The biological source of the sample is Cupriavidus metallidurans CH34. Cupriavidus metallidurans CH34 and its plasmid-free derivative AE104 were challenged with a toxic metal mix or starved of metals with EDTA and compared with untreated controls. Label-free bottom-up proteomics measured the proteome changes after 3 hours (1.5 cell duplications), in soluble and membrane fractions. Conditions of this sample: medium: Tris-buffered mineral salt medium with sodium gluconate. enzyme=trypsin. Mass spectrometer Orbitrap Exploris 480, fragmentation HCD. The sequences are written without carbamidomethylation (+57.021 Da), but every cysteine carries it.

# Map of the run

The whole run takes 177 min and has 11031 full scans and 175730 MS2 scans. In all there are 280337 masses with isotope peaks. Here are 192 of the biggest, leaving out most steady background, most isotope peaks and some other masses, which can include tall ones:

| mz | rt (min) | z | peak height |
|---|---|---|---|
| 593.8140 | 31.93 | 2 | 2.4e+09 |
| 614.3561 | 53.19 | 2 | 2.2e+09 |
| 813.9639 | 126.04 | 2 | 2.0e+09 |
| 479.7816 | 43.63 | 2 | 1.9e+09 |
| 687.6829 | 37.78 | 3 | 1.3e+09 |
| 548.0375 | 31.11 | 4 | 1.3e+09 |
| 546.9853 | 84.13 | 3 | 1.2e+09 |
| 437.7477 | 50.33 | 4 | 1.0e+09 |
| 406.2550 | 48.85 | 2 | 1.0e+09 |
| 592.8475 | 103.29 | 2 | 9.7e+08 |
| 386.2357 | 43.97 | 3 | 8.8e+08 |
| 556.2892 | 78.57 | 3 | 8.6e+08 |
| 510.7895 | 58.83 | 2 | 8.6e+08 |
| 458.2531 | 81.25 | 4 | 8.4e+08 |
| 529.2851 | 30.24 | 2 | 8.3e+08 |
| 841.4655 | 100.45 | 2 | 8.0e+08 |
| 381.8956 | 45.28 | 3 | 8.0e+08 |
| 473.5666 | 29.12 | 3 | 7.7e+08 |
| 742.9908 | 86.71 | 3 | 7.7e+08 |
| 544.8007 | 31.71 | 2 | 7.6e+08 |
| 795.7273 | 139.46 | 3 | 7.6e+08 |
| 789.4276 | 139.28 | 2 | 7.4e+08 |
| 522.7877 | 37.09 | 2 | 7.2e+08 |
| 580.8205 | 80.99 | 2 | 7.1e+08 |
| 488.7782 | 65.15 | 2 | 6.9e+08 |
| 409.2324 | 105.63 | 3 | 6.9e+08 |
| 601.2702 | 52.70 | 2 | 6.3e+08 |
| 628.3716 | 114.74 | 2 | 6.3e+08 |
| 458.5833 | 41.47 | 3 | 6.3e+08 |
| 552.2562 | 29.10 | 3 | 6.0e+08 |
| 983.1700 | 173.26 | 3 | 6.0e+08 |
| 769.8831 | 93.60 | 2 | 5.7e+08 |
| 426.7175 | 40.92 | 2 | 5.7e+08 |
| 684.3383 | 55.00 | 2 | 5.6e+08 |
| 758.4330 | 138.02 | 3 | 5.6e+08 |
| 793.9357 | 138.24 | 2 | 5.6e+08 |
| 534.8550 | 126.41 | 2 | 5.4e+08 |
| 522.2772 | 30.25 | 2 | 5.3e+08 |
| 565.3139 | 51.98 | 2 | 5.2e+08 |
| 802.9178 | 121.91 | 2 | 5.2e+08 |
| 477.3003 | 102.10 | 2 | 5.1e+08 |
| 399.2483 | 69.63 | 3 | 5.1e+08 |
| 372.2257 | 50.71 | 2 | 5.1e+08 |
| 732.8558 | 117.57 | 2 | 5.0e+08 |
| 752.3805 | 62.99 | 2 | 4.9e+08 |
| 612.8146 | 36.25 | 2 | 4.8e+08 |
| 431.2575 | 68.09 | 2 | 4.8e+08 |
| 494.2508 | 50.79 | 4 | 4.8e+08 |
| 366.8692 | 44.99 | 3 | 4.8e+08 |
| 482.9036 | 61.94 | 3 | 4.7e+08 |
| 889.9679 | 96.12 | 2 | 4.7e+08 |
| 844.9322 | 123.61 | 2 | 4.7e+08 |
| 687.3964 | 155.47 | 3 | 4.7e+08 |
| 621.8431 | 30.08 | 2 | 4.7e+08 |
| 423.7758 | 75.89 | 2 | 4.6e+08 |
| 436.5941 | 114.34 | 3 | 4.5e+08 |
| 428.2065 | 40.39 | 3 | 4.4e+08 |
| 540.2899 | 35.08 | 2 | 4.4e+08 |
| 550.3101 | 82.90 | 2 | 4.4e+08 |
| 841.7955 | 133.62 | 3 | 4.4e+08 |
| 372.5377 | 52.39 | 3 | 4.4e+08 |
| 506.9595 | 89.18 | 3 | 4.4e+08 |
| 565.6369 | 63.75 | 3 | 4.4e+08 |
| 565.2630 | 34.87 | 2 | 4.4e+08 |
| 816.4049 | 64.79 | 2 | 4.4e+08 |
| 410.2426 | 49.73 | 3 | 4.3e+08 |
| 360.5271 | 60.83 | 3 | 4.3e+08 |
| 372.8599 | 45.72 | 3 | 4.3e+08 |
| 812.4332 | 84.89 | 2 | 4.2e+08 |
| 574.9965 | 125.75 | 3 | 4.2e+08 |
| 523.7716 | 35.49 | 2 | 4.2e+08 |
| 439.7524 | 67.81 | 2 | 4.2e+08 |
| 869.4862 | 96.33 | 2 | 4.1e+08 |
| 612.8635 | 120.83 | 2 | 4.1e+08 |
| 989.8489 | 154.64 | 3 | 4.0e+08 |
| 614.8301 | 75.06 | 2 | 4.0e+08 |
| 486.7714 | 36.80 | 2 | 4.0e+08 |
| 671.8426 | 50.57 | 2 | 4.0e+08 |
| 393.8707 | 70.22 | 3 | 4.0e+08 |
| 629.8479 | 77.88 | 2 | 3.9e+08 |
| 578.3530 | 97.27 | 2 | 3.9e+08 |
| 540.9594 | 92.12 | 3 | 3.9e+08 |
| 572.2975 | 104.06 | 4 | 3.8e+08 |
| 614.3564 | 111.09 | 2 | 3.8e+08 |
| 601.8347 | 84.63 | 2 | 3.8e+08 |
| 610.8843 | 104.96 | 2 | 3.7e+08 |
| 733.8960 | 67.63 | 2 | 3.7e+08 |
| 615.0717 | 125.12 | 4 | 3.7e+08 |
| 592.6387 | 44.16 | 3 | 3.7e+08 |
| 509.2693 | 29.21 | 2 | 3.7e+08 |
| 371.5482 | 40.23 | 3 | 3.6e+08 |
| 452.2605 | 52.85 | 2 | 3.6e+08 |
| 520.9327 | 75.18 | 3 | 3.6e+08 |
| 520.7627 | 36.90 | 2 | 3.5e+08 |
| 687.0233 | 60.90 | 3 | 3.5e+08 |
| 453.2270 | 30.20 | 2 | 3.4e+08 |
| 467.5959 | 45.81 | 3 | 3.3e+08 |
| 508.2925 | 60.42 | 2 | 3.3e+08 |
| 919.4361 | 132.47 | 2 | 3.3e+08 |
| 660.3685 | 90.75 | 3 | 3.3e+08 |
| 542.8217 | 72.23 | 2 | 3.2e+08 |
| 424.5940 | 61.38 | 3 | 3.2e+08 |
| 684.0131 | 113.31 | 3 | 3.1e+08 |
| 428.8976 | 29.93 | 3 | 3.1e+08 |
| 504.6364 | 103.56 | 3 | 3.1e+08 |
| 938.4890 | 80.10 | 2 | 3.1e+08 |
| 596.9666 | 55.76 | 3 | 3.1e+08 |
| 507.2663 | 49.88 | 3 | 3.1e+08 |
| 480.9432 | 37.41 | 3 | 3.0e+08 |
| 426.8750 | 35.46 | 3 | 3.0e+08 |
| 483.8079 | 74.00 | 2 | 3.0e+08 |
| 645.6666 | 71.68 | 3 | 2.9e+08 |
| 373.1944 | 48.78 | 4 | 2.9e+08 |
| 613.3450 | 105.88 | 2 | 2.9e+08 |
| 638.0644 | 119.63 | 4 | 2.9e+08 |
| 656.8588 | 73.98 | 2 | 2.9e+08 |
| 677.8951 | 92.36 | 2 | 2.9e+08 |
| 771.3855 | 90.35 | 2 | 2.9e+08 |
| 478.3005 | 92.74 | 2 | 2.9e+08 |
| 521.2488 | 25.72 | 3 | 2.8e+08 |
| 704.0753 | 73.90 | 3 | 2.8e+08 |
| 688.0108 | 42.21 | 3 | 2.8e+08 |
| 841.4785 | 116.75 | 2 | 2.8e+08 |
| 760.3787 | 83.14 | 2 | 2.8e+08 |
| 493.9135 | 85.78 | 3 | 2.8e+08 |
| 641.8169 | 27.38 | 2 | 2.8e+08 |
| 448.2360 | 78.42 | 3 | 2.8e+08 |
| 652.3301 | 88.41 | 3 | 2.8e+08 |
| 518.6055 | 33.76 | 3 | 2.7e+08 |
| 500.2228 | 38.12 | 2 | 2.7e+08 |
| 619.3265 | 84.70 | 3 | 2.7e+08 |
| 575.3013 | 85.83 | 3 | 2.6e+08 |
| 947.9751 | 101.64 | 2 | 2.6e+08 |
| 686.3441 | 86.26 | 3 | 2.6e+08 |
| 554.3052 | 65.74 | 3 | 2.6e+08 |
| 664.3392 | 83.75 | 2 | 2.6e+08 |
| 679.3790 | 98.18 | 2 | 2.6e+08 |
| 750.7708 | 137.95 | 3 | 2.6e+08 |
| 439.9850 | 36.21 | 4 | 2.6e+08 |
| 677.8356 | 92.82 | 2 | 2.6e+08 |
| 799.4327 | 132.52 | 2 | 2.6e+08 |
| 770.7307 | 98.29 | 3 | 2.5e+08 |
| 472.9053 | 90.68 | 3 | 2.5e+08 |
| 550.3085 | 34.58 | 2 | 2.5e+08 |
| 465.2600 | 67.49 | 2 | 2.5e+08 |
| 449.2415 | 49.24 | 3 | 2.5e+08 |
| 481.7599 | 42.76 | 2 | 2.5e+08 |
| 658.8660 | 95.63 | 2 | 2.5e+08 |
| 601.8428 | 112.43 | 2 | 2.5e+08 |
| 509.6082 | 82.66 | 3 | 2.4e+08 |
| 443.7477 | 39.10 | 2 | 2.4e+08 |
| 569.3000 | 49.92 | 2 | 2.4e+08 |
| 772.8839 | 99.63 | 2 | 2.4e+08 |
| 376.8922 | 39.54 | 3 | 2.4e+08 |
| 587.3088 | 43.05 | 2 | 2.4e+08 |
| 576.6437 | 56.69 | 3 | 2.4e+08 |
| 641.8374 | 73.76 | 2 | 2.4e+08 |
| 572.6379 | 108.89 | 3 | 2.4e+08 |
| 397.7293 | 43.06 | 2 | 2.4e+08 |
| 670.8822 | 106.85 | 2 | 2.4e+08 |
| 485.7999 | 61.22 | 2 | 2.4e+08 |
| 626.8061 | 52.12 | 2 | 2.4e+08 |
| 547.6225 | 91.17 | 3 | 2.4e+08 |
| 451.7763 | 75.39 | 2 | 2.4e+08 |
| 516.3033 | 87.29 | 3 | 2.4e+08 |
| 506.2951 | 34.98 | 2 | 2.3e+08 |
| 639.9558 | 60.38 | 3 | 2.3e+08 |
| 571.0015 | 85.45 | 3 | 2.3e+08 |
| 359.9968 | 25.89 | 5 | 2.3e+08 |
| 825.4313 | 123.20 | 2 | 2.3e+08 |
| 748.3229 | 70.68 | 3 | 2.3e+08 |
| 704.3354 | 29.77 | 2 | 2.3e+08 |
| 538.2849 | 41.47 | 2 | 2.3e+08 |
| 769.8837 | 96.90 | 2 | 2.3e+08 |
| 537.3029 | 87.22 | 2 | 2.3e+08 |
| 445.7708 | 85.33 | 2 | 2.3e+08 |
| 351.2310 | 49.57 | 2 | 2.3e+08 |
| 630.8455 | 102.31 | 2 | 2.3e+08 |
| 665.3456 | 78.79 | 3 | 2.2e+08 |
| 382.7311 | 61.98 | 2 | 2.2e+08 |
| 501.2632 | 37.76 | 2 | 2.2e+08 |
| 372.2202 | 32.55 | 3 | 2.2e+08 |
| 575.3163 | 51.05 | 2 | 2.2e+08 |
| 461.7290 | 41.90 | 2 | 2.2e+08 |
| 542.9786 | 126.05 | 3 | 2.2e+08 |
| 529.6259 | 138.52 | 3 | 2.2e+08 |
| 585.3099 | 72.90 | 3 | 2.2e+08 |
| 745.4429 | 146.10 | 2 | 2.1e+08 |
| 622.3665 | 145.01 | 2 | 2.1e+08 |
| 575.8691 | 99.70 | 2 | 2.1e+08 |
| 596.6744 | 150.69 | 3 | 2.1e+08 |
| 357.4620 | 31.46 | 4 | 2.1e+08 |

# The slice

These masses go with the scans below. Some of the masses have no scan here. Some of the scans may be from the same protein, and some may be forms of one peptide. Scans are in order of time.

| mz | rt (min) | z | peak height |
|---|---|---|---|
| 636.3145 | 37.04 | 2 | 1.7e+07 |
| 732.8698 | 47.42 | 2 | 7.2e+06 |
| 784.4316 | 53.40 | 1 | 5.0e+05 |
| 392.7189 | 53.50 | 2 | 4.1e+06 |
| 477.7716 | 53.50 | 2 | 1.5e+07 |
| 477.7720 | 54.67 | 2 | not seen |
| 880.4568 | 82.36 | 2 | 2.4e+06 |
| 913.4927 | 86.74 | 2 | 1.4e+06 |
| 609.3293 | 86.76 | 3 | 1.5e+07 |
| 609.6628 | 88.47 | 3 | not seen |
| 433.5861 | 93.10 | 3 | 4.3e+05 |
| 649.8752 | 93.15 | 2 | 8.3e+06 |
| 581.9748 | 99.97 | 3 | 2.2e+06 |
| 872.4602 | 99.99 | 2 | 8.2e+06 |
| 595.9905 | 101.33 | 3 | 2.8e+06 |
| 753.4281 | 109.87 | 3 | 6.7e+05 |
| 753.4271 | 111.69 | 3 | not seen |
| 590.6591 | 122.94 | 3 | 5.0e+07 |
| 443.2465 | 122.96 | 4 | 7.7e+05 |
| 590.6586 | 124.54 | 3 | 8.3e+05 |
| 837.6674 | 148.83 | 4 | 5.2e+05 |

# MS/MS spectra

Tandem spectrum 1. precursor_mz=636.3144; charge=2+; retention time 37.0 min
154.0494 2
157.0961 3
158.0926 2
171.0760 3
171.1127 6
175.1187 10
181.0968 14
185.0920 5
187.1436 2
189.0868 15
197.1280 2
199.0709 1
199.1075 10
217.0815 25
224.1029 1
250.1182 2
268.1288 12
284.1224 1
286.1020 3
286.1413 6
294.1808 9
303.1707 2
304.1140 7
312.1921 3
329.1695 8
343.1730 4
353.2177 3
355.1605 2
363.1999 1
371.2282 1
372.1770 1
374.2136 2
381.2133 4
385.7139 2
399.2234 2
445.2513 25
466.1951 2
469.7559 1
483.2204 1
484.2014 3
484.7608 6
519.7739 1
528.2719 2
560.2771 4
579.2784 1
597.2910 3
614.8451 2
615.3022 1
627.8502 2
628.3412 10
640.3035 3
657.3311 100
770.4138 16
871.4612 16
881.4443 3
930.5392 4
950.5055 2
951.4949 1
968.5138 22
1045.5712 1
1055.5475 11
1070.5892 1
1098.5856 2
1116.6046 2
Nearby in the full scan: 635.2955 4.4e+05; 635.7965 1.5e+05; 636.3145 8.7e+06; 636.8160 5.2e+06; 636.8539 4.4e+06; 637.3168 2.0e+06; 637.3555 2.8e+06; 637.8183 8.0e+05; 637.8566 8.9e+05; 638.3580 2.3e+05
Peptide candidates:
#1 SESPTLPDAAQR (firm, 99%)
From: YbaK/aminoacyl-tRNA synthetase-associated domain-containing protein (Rmet_0119, Q1LS71)
Fragment matches:
y1 175.1187
y3 374.2136
y4 445.2513
y5 560.2771
y6 657.3311
y6^2 329.1695
y7 770.4138
y7^2 385.7139
y8 871.4612
y9 968.5138
y9^2 484.7608
y10 1055.5475
y10^2 528.2719
b2 217.0815
b3 304.1140
b6 615.3022
y1-NH3 158.0926
y6-NH3 640.3035
y9-H2O 950.5055
y9-NH3 951.4949
b2-H2O 199.0709
b3-H2O 286.1020
b5-H2O 484.2014
b6-H2O 597.2910
a2 189.0868
int SP-CO 157.0961
int PT-CO 171.1127
int PT-H2O 181.0968
int SP 185.0920
int PT 199.1075
int SPT-H2O 268.1288
int PDA 284.1224
int SPT 286.1413
int PTL-H2O 294.1808
int PTL 312.1921
int PDAA 355.1605
int SPTL 399.2234
int PDAAQ 483.2204

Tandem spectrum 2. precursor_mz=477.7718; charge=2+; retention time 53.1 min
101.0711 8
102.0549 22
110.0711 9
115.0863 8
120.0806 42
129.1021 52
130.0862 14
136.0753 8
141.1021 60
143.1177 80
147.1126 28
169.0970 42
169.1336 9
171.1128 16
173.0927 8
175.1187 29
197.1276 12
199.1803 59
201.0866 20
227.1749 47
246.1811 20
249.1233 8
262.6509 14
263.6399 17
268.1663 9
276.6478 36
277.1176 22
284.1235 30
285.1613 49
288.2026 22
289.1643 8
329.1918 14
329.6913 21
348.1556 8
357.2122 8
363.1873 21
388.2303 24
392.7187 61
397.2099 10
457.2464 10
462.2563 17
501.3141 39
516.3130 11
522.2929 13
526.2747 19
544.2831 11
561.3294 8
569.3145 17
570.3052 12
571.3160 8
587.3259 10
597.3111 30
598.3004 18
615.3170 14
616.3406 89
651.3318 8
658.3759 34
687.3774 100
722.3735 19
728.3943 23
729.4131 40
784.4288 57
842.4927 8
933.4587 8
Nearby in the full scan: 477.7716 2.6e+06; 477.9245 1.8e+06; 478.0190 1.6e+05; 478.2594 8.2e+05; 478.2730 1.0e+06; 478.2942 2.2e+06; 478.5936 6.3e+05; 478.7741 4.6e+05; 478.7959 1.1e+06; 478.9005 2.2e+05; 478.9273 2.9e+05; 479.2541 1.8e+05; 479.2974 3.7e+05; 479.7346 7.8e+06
Peptide candidates:
#1 GLPADIVNR (firm, 99%)
From: Extra-cytoplasmic Solute Receptor protein (bug, Q1LQ67)
Fragment matches:
y1 175.1187
y2 289.1643
y3 388.2303
y4 501.3141
y5 616.3406
y6 687.3774
y7 784.4288
y7^2 392.7187
b2 171.1128
b3 268.1663
a2 143.1177
int PAD 284.1235
int LPAD 397.2099

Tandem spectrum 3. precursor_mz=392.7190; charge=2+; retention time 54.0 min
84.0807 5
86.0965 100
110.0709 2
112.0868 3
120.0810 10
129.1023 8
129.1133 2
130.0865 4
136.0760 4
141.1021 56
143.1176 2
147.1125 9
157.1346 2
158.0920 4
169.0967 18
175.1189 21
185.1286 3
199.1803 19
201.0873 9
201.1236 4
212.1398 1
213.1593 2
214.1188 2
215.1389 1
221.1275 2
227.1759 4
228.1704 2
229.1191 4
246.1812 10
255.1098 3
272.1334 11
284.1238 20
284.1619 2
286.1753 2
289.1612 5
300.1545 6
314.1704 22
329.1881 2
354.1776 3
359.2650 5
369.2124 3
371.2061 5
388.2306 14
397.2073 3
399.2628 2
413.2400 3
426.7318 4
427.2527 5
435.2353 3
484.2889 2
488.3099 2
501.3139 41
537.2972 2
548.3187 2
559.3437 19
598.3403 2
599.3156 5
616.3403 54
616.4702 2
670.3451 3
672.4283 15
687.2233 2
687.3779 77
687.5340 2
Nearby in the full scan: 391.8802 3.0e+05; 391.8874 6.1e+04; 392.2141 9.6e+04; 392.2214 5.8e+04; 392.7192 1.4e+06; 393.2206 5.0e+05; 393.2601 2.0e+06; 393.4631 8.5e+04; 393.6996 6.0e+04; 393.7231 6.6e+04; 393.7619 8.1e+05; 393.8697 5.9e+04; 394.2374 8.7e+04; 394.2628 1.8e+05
Against scan 2, the neutral mass is about 170.11 Da lighter. The two peak together, so the shorter may have broken off the longer in the ion source. Recurring here: scan 2's y1, y2, y3, y4, y5 and y6.
Peptide candidates:
#1 PADIVNR (firm, 99%)
From: Extra-cytoplasmic Solute Receptor protein (bug, Q1LQ67)
Fragment matches:
y1 175.1189
y2 289.1612
y3 388.2306
y4 501.3139
y5 616.3403
y6 687.3779
b2 169.0967
b3 284.1238
b4 397.2073
y1-NH3 158.0920
y2-NH3 272.1334
y3-NH3 371.2061
y4-NH3 484.2889
y5-NH3 599.3156
y6-NH3 670.3451
a2 141.1021
a4 369.2124
int DI-CO 201.1236
int IV 213.1593
int VN 214.1188
int DI 229.1191
int ADI 300.1545
immonium L/I 86.0965
immonium R-NH3 112.0868
immonium R 129.1133

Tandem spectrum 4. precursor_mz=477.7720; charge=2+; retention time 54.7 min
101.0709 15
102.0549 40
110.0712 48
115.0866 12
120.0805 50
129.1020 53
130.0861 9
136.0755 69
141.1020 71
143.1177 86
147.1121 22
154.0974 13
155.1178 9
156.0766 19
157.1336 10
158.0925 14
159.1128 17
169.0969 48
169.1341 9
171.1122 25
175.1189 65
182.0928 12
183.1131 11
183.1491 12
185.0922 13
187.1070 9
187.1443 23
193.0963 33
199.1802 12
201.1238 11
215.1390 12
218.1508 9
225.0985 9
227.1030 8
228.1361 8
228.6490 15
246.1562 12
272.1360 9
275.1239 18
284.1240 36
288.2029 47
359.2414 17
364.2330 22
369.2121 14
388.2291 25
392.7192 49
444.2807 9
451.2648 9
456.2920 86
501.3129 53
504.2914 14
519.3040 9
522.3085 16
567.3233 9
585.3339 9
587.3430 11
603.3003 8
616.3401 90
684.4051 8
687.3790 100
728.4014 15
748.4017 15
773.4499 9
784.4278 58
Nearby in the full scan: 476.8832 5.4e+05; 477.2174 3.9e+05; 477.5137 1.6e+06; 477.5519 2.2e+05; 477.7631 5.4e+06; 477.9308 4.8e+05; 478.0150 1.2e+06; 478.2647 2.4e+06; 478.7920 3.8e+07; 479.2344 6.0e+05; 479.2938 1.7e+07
Same precursor as scan 2, but 2 min later. Shared peaks include that scan's b2, y1, y3, y4, y5, y6, y7 and y7^2.
Peptide candidates:
#1 GLPADIVNR (firm, 99%)
From: Extra-cytoplasmic Solute Receptor protein (bug, Q1LQ67)
Fragment matches:
y1 175.1189
y3 388.2291
y4 501.3129
y5 616.3401
y6 687.3790
y7 784.4278
y7^2 392.7192
b2 171.1122
y1-NH3 158.0925
y2-NH3 272.1360
a2 143.1177
int PAD 284.1240

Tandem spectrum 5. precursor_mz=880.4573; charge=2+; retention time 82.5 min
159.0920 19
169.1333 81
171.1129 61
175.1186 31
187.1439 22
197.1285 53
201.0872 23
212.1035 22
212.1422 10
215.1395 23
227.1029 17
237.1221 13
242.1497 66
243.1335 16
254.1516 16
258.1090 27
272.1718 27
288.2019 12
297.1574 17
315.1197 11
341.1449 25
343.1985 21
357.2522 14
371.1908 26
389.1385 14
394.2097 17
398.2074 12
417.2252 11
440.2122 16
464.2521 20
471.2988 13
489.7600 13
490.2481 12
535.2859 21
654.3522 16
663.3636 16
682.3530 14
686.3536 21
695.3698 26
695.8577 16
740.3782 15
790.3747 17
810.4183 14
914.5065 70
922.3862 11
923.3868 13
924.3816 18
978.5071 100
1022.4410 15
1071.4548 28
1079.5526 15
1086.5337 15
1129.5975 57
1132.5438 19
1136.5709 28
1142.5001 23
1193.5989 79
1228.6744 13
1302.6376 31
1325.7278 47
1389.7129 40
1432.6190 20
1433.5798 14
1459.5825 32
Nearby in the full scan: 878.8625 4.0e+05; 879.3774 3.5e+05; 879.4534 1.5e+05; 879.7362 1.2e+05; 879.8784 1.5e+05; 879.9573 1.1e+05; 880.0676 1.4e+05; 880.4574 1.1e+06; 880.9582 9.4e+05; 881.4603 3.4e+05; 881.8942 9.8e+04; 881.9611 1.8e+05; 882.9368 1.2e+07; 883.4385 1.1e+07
Peptide candidates:
#1 LGAEPVGGTPAQFAAM[Oxidation]VK (firm, 99%)
From: Extra-cytoplasmic Solute Receptor protein (bug, Q1LQ67)
Fragment matches:
y4 464.2521
y5 535.2859
y6 682.3530
y7 810.4183
y9 978.5071
y9^2 489.7600
y10 1079.5526
y11 1136.5709
y12 1193.5989
y14 1389.7129
y14^2 695.3698
b2 171.1129
b3 242.1497
b4 371.1908
y9-CH4SO 914.5065
y12-CH4SO 1129.5975
y13-CH4SO 1228.6744
y14-CH4SO 1325.7278
y14-CH4SO^2 663.3636
y14-H2O^2 686.3536
a4 343.1985
int PVG 254.1516
int GAE 258.1090
int PAQ 297.1574

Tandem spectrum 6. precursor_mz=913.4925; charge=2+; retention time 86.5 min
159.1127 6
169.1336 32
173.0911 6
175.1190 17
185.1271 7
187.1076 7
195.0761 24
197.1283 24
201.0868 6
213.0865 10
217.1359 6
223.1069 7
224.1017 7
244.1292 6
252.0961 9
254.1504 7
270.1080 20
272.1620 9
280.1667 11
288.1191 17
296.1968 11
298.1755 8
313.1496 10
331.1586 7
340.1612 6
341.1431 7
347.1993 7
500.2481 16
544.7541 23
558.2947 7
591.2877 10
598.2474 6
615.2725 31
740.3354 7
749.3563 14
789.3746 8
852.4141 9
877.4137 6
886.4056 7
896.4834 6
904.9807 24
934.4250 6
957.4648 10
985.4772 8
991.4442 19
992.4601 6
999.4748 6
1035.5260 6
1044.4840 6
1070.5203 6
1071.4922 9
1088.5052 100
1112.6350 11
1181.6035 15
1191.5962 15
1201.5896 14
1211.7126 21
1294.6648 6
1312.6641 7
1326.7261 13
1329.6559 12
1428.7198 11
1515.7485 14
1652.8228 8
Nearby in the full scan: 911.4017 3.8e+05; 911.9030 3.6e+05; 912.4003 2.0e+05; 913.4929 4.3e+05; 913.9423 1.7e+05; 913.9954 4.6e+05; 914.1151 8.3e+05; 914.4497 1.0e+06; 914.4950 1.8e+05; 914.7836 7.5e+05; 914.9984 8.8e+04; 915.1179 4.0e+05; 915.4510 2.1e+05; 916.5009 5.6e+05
Peptide candidates:
#1 RVEDDVPVLVIASGSNR (good, 90%)
From: YbaK/aminoacyl-tRNA synthetase-associated domain-containing protein (Rmet_0119, Q1LS71)
Fragment matches:
y1 175.1190
y6 591.2877
y11 1112.6350
y12 1211.7126
y13 1326.7261
b4 500.2481
b5 615.2725
y16-NH3 1652.8228
b5-NH3 598.2474
parent-NH3^2 904.9807

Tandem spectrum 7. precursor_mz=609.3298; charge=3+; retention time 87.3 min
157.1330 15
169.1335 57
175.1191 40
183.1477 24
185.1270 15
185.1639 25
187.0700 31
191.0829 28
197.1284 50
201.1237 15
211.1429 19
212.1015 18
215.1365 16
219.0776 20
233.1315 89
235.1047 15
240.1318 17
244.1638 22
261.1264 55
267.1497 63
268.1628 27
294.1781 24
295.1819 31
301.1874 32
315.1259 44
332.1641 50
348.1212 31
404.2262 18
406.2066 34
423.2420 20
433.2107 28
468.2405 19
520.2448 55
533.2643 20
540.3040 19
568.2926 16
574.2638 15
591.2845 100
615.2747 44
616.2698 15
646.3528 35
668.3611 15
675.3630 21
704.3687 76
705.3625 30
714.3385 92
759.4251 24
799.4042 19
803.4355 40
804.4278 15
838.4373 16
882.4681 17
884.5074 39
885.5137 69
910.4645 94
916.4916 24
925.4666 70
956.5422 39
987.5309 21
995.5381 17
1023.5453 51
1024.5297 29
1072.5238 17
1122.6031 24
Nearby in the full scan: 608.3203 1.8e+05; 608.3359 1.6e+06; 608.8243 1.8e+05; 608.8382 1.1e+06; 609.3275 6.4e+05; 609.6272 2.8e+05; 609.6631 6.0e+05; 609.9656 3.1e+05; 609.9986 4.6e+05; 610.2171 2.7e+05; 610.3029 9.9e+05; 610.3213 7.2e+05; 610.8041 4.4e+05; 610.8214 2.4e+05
The same neutral mass as scan 6, at another charge. Recurring here: scan 6's b5, y1 and y6.
Peptide candidates:
#1 RVEDDVPVLVIASGSNR (firm, 99%)
From: YbaK/aminoacyl-tRNA synthetase-associated domain-containing protein (Rmet_0119, Q1LS71)
Fragment matches:
y1 175.1191
y4 433.2107
y5 520.2448
y6 591.2845
y7 704.3687
y8 803.4355
b5 615.2747
b6 714.3385
b7^2 406.2066
b8 910.4645
b9 1023.5453
b10 1122.6031
y6-NH3 574.2638
a8 882.4681

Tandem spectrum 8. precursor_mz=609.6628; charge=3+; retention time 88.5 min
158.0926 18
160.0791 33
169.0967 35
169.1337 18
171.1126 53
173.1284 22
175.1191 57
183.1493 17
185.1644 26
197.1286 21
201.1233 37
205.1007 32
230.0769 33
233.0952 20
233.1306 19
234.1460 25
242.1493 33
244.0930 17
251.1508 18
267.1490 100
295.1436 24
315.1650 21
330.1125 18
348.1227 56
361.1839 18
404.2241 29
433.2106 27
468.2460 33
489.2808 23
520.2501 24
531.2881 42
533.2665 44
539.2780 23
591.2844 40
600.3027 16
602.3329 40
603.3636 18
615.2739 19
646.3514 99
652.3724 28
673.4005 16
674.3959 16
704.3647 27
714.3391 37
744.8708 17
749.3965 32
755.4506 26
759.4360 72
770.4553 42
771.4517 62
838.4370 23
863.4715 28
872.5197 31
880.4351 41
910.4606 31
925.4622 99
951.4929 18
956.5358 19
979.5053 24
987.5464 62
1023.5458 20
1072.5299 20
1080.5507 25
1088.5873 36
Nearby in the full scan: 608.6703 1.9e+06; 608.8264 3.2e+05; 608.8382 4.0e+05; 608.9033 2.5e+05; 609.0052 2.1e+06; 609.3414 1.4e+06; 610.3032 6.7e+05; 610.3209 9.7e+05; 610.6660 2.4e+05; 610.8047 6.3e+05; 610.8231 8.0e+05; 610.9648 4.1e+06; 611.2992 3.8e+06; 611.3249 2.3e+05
Peptide candidates:
#1 RVEDDVPVLVIASGSNR as its M+1 isotope (good, 90%)
From: YbaK/aminoacyl-tRNA synthetase-associated domain-containing protein (Rmet_0119, Q1LS71)
Fragment matches:
y1 175.1191
y4 433.2106
y5 520.2501
y6 591.2844
y7 704.3647
b5 615.2739
b6 714.3391
b8 910.4606
b9 1023.5458
y1-NH3 158.0926

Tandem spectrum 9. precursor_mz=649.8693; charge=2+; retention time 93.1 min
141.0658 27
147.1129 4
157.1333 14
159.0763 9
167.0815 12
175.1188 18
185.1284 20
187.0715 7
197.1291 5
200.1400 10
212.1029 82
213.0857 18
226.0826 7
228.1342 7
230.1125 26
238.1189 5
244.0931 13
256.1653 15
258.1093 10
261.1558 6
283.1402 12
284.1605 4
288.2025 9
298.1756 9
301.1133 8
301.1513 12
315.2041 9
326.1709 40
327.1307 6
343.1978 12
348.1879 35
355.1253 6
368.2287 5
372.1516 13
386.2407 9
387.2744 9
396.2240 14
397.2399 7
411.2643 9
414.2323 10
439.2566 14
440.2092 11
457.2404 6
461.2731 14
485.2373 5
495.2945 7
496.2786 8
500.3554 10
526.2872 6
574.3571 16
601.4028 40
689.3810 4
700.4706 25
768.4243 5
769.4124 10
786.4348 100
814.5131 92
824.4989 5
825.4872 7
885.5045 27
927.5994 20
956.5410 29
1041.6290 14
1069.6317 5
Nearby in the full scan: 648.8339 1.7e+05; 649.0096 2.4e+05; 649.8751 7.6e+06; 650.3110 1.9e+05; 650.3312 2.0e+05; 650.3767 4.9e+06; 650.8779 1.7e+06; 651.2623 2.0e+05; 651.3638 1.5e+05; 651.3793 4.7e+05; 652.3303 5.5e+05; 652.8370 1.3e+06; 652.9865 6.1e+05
Peptide candidates:
#1 GTALAVPDLISNK (firm, 99%)
From: Extra-cytoplasmic Solute Receptor protein (bug, Q1LQ67)
Fragment matches:
y1 147.1129
y2 261.1558
y3 348.1879
y4 461.2731
y5 574.3571
y6 689.3810
y7 786.4348
y8 885.5045
y9 956.5410
y10 1069.6317
b2 159.0763
b3 230.1125
b4 343.1978
b5 414.2323
y7-H2O 768.4243
y7-NH3 769.4124
b2-H2O 141.0658
b3-H2O 212.1029
b5-H2O 396.2240
b6-H2O 495.2945
a4 315.2041
a5 386.2407
int AL-CO 157.1333
int AL 185.1284
int VP 197.1291
int PD 213.0857
int ALA 256.1653
int PDL 326.1709
int PDLI 439.2566
int PDLIS 526.2872
Likely co-fragmented peptide: AGENINVTLVLR (2+, m/z 649.88): y1 175.1188, b3 258.1093, y2 288.2025, b4 372.1516, y3 387.2744, b5 485.2373, y4 500.3554, y5 601.4028, y6 700.4706, y7 814.5131, y8 927.5994

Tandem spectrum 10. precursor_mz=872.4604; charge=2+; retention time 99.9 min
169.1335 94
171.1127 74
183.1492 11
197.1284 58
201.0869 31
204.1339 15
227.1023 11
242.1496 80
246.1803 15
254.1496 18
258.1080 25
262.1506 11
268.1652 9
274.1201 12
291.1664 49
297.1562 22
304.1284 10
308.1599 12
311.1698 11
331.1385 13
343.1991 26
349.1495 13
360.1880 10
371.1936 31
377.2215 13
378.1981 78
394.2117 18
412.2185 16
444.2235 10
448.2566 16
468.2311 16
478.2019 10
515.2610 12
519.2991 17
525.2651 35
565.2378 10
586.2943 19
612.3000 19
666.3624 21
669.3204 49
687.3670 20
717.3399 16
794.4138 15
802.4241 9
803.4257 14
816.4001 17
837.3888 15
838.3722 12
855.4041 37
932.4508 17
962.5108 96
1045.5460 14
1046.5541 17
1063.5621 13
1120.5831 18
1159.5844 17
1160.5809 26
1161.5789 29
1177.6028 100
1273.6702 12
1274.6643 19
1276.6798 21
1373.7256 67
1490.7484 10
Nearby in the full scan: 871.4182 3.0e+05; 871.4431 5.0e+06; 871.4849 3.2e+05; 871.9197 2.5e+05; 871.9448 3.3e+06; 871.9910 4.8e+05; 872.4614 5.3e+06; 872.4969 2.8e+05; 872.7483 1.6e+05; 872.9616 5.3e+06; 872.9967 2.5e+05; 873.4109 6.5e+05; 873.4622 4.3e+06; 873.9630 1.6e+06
Compared with scan 5, this peptide measures about 15.99 Da lighter. The peaks in common include that scan's b2, b3 and b4. Shifted by that mass: that scan's y4 to 448.2566, y5 to 519.2991, y6 to 666.3624, y7 to 794.4138, y9 to 962.5108.
Peptide candidates:
#1 LGAEPVGGTPAQFAAMVK (firm, 99%)
From: Extra-cytoplasmic Solute Receptor protein (bug, Q1LQ67)
Fragment matches:
y2 246.1803
y3 377.2215
y4 448.2566
y5 519.2991
y6 666.3624
y7 794.4138
y9 962.5108
y10 1063.5621
y11 1120.5831
y12 1177.6028
y13 1276.6798
y14 1373.7256
y14^2 687.3670
b2 171.1127
b3 242.1496
b4 371.1936
y10-H2O 1045.5460
y12-H2O 1159.5844
y12-NH3 1160.5809
a4 343.1991
int PV-CO 169.1335
int PV 197.1284
int AE 201.0869
int EP 227.1023
int PVG 254.1496
int GAE 258.1080
int AAM 274.1201
int PAQ 297.1562
int PVGG 311.1698
int PVGGT 412.2185
int PAQF 444.2235
int PAQFA 515.2610
int PAQFAA 586.2943
y10-H2O iso1 1046.5541
y12-NH3 iso1 1161.5789

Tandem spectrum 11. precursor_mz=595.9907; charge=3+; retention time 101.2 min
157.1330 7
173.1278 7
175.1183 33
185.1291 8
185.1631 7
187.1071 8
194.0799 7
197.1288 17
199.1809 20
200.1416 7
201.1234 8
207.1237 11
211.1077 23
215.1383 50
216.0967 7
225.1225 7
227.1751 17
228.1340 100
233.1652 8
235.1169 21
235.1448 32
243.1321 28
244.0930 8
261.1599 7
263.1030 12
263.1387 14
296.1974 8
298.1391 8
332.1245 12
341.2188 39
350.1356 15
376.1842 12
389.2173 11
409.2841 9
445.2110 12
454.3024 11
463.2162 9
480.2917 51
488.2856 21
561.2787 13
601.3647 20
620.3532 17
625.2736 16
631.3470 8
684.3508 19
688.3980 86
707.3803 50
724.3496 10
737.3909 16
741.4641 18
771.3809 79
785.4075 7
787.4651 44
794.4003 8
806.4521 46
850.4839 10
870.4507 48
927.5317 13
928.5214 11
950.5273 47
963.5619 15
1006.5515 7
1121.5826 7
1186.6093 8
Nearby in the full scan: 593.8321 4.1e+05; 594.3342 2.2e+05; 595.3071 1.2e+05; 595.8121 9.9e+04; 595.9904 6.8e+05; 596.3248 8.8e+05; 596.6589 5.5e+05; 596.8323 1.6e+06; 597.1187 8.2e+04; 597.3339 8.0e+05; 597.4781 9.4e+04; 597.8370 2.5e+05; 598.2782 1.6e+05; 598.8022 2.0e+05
Peptide candidates:
#1 VQILFDSIVSGM[Oxidation]PHVK (firm, 99%)
From: Extra-cytoplasmic Solute Receptor protein (bug, Q1LQ67)
Fragment matches:
y4 480.2917
y6 684.3508
y7 771.3809
y8 870.4507
b2 228.1340
b3 341.2188
b4 454.3024
b5 601.3647
y6-CH4SO 620.3532
y7-CH4SO 707.3803
y8-CH4SO 806.4521
b2-NH3 211.1077
a2 200.1416
int FDS-H2O 332.1245
int FDS 350.1356
int LFD 376.1842
int LFDS 463.2162
Likely co-fragmented peptide: ELYVSLVVDR (2+, m/z 596.83): y1 175.1183, b2 243.1321, y3 389.2173, y4 488.2856, y6 688.3980, y7 787.4651, y8 950.5273

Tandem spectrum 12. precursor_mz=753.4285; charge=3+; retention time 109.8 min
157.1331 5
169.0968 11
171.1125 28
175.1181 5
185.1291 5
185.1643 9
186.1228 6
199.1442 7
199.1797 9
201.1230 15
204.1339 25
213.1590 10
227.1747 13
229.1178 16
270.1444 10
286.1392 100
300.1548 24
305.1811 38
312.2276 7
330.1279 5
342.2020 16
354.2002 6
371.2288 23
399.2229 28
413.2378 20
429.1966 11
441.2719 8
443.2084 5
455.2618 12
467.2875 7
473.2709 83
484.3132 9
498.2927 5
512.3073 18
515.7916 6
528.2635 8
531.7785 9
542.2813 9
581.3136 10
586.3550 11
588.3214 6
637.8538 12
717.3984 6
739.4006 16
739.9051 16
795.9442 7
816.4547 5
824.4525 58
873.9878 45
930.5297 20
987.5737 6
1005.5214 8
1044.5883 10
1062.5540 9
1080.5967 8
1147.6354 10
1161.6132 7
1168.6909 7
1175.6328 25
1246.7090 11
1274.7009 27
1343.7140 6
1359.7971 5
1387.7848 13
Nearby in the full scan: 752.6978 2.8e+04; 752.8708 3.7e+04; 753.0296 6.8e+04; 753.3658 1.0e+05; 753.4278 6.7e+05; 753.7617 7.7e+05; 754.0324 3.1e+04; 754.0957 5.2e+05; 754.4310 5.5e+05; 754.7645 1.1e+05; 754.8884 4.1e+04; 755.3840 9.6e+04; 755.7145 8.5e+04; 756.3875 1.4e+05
Peptide candidates:
#1 VADLLVGIGHDRPVVMLPATGK (firm, 99%)
From: YbaK/aminoacyl-tRNA synthetase-associated domain-containing protein (Rmet_0119, Q1LS71)
Fragment matches:
y2 204.1339
y3 305.1811
y5 473.2709
y6 586.3550
y7 717.3984
y11 1168.6909
y14^2 739.4006
y15^2 795.9442
y16^2 824.4525
y17^2 873.9878
y18^2 930.5297
y20^2 1044.5883
b2 171.1125
b3 286.1392
b4 399.2229
b5 512.3073
y2-H2O 186.1228
y5-H2O 455.2618
a4 371.2288
a5 484.3132
int PA 169.0968
int LV-CO 185.1643
int VV 199.1442
int LL-CO 199.1797
int DL-CO 201.1230
int LV 213.1590
int LL 227.1747
int DL 229.1178
int PAT 270.1444
int ADL 300.1548
int DLL 342.2020
int ADLL 413.2378
int DLLV 441.2719
y14^2 iso1 739.9051

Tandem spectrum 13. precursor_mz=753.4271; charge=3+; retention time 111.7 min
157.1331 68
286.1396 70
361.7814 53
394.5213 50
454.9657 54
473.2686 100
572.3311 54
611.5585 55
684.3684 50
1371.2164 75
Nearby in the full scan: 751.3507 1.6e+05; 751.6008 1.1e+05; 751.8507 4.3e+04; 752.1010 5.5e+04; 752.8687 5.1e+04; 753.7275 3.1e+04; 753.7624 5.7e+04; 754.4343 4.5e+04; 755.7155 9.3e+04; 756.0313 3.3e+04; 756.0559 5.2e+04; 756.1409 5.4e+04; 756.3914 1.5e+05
Peptide candidates:
#1 VADLLVGIGHDRPVVMLPATGK (tentative, 60%)
From: YbaK/aminoacyl-tRNA synthetase-associated domain-containing protein (Rmet_0119, Q1LS71), if the peptide is right
Fragment matches:
y5 473.2686
b3 286.1396

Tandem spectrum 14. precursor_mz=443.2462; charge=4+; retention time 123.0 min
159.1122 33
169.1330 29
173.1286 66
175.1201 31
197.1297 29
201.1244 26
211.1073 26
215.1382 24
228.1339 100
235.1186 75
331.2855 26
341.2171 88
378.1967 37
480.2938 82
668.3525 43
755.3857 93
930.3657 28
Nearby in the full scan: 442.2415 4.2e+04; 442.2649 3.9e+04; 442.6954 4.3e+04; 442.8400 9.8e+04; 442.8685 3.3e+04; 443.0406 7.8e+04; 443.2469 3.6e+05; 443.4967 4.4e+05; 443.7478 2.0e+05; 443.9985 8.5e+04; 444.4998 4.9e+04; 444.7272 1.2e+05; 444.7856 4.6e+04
Against scan 11, the neutral mass is about 15.99 Da lighter. Shared peaks include scan 11's b2, b3 and y4. Shifted by that mass: scan 11's y6 to 668.3525, y7 to 755.3857.
Peptide candidates:
#1 VQILFDSIVSGMPHVK (good, 90%)
From: Extra-cytoplasmic Solute Receptor protein (bug, Q1LQ67)
Fragment matches:
y4 480.2938
y6 668.3525
y7 755.3857
y7^2 378.1967
b2 228.1339
b3 341.2171
b2-NH3 211.1073
int SI-CO 173.1286
int SI 201.1244
int PH 235.1186

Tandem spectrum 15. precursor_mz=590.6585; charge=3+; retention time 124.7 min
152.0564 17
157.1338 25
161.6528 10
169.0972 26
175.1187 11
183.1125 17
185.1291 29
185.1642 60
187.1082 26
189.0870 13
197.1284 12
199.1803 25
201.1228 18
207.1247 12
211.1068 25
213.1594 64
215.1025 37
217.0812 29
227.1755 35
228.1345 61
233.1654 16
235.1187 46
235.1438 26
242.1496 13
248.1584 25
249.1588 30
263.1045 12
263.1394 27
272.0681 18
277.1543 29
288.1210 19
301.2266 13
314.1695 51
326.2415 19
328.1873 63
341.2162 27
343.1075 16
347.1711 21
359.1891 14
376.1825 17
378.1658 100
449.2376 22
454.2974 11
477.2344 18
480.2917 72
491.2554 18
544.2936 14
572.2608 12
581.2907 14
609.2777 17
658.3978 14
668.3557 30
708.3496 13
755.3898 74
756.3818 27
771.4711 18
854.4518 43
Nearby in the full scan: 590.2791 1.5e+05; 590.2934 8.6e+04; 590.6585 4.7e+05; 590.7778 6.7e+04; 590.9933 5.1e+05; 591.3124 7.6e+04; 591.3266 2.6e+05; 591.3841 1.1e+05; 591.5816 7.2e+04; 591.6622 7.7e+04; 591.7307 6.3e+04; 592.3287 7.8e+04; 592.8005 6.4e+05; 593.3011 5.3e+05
The same neutral mass as scan 14, in a different charge state, but 2 min later. Shared peaks include scan 14's b2, b3, y4, y6 and y7.
Peptide candidates:
#1 VQILFDSIVSGMPHVK (good, 90%)
From: Extra-cytoplasmic Solute Receptor protein (bug, Q1LQ67)
Fragment matches:
y4 480.2917
y6 668.3557
y7 755.3898
y8 854.4518
b2 228.1345
b3 341.2162
b4 454.2974
b2-NH3 211.1068

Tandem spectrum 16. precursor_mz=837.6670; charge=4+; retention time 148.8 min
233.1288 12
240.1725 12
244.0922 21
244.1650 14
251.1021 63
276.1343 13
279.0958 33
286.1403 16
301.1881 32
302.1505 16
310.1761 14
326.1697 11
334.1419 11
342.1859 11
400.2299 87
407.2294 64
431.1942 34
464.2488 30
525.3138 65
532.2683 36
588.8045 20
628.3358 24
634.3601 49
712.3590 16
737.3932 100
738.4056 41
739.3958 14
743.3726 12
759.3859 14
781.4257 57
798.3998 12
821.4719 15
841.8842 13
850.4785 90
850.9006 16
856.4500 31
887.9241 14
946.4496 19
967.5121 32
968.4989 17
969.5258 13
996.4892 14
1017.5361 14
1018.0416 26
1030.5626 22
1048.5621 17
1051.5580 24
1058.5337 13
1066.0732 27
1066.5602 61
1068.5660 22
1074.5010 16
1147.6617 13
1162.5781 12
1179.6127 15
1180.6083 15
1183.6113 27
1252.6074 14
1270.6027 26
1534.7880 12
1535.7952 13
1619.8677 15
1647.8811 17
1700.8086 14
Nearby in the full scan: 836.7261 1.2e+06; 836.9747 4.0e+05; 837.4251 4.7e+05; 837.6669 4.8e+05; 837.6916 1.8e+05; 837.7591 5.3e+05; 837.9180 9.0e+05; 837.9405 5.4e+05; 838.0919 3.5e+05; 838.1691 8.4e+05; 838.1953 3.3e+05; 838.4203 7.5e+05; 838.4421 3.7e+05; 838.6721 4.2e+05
Peptide candidates:
#1 RSPLAPDLPTVNESGLPGFESDTWFGIYGPK (firm, 99%)
From: Extra-cytoplasmic Solute Receptor protein (bug, Q1LQ67)
Fragment matches:
y2 244.1650
y3 301.1881
y4 464.2488
y6 634.3601
y7 781.4257
y8 967.5121
y9 1068.5660
y11 1270.6027
y15 1700.8086
y15^2 850.9006
b5 525.3138
b7 737.3932
b8 850.4785
b10 1048.5621
b11 1147.6617
b14^2 739.3958
b15 1534.7880
b16 1647.8811
y11-H2O 1252.6074
y15-H2O^2 841.8842
b10-H2O 1030.5626
b15-NH3^2 759.3859
a16 1619.8677
int NE 244.0922
int PGF 302.1505
int PDL 326.1697
int GFE 334.1419
int PGFE 431.1942
b15 iso1 1535.7952

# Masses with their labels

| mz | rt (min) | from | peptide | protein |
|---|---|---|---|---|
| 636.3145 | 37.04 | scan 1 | SESPTLPDAAQR | YbaK/aminoacyl-tRNA synthetase-associated domain-containing protein (Q1LS71) |
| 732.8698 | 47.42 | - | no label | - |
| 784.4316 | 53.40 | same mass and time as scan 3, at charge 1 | PADIVNR | bug |
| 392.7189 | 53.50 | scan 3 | PADIVNR | bug |
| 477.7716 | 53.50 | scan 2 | GLPADIVNR | bug |
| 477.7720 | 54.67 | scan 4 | GLPADIVNR | bug |
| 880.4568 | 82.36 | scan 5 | LGAEPVGGTPAQFAAM[Oxidation]VK | bug |
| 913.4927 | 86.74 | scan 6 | RVEDDVPVLVIASGSNR | YbaK/aminoacyl-tRNA synthetase-associated domain-containing protein (Q1LS71) |
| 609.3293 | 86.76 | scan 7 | RVEDDVPVLVIASGSNR | YbaK/aminoacyl-tRNA synthetase-associated domain-containing protein (Q1LS71) |
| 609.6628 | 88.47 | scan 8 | RVEDDVPVLVIASGSNR as its M+1 isotope | YbaK/aminoacyl-tRNA synthetase-associated domain-containing protein (Q1LS71) |
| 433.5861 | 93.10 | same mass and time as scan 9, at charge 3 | GTALAVPDLISNK | bug |
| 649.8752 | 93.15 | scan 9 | GTALAVPDLISNK | bug |
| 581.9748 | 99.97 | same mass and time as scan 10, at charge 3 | LGAEPVGGTPAQFAAMVK | bug |
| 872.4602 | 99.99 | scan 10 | LGAEPVGGTPAQFAAMVK | bug |
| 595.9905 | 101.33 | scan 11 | VQILFDSIVSGM[Oxidation]PHVK | bug |
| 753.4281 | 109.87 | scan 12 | VADLLVGIGHDRPVVMLPATGK | YbaK/aminoacyl-tRNA synthetase-associated domain-containing protein (Q1LS71) |
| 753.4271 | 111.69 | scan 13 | VADLLVGIGHDRPVVMLPATGK (uncertain) | YbaK/aminoacyl-tRNA synthetase-associated domain-containing protein (Q1LS71), if the peptide is right |
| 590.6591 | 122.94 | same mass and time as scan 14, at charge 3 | VQILFDSIVSGMPHVK | bug |
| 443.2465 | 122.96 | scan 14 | VQILFDSIVSGMPHVK | bug |
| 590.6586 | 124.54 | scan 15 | VQILFDSIVSGMPHVK | bug |
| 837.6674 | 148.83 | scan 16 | RSPLAPDLPTVNESGLPGFESDTWFGIYGPK | bug |

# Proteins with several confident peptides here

- Scans 1, 6, 7, 8 and 12: 3 peptides of YbaK/aminoacyl-tRNA synthetase-associated domain-containing protein (Rmet_0119, Q1LS71). These scans cover residues 2-35 and 59-75 of its 165 residues. Scan 13 may belong here too.
- Scans 2, 3, 4, 5, 9, 10, 11, 14, 15 and 16: 6 peptides of Extra-cytoplasmic Solute Receptor protein (bug, Q1LQ67). These scans cover residues 188-216, 230-269 and 290-307 of its 325 residues.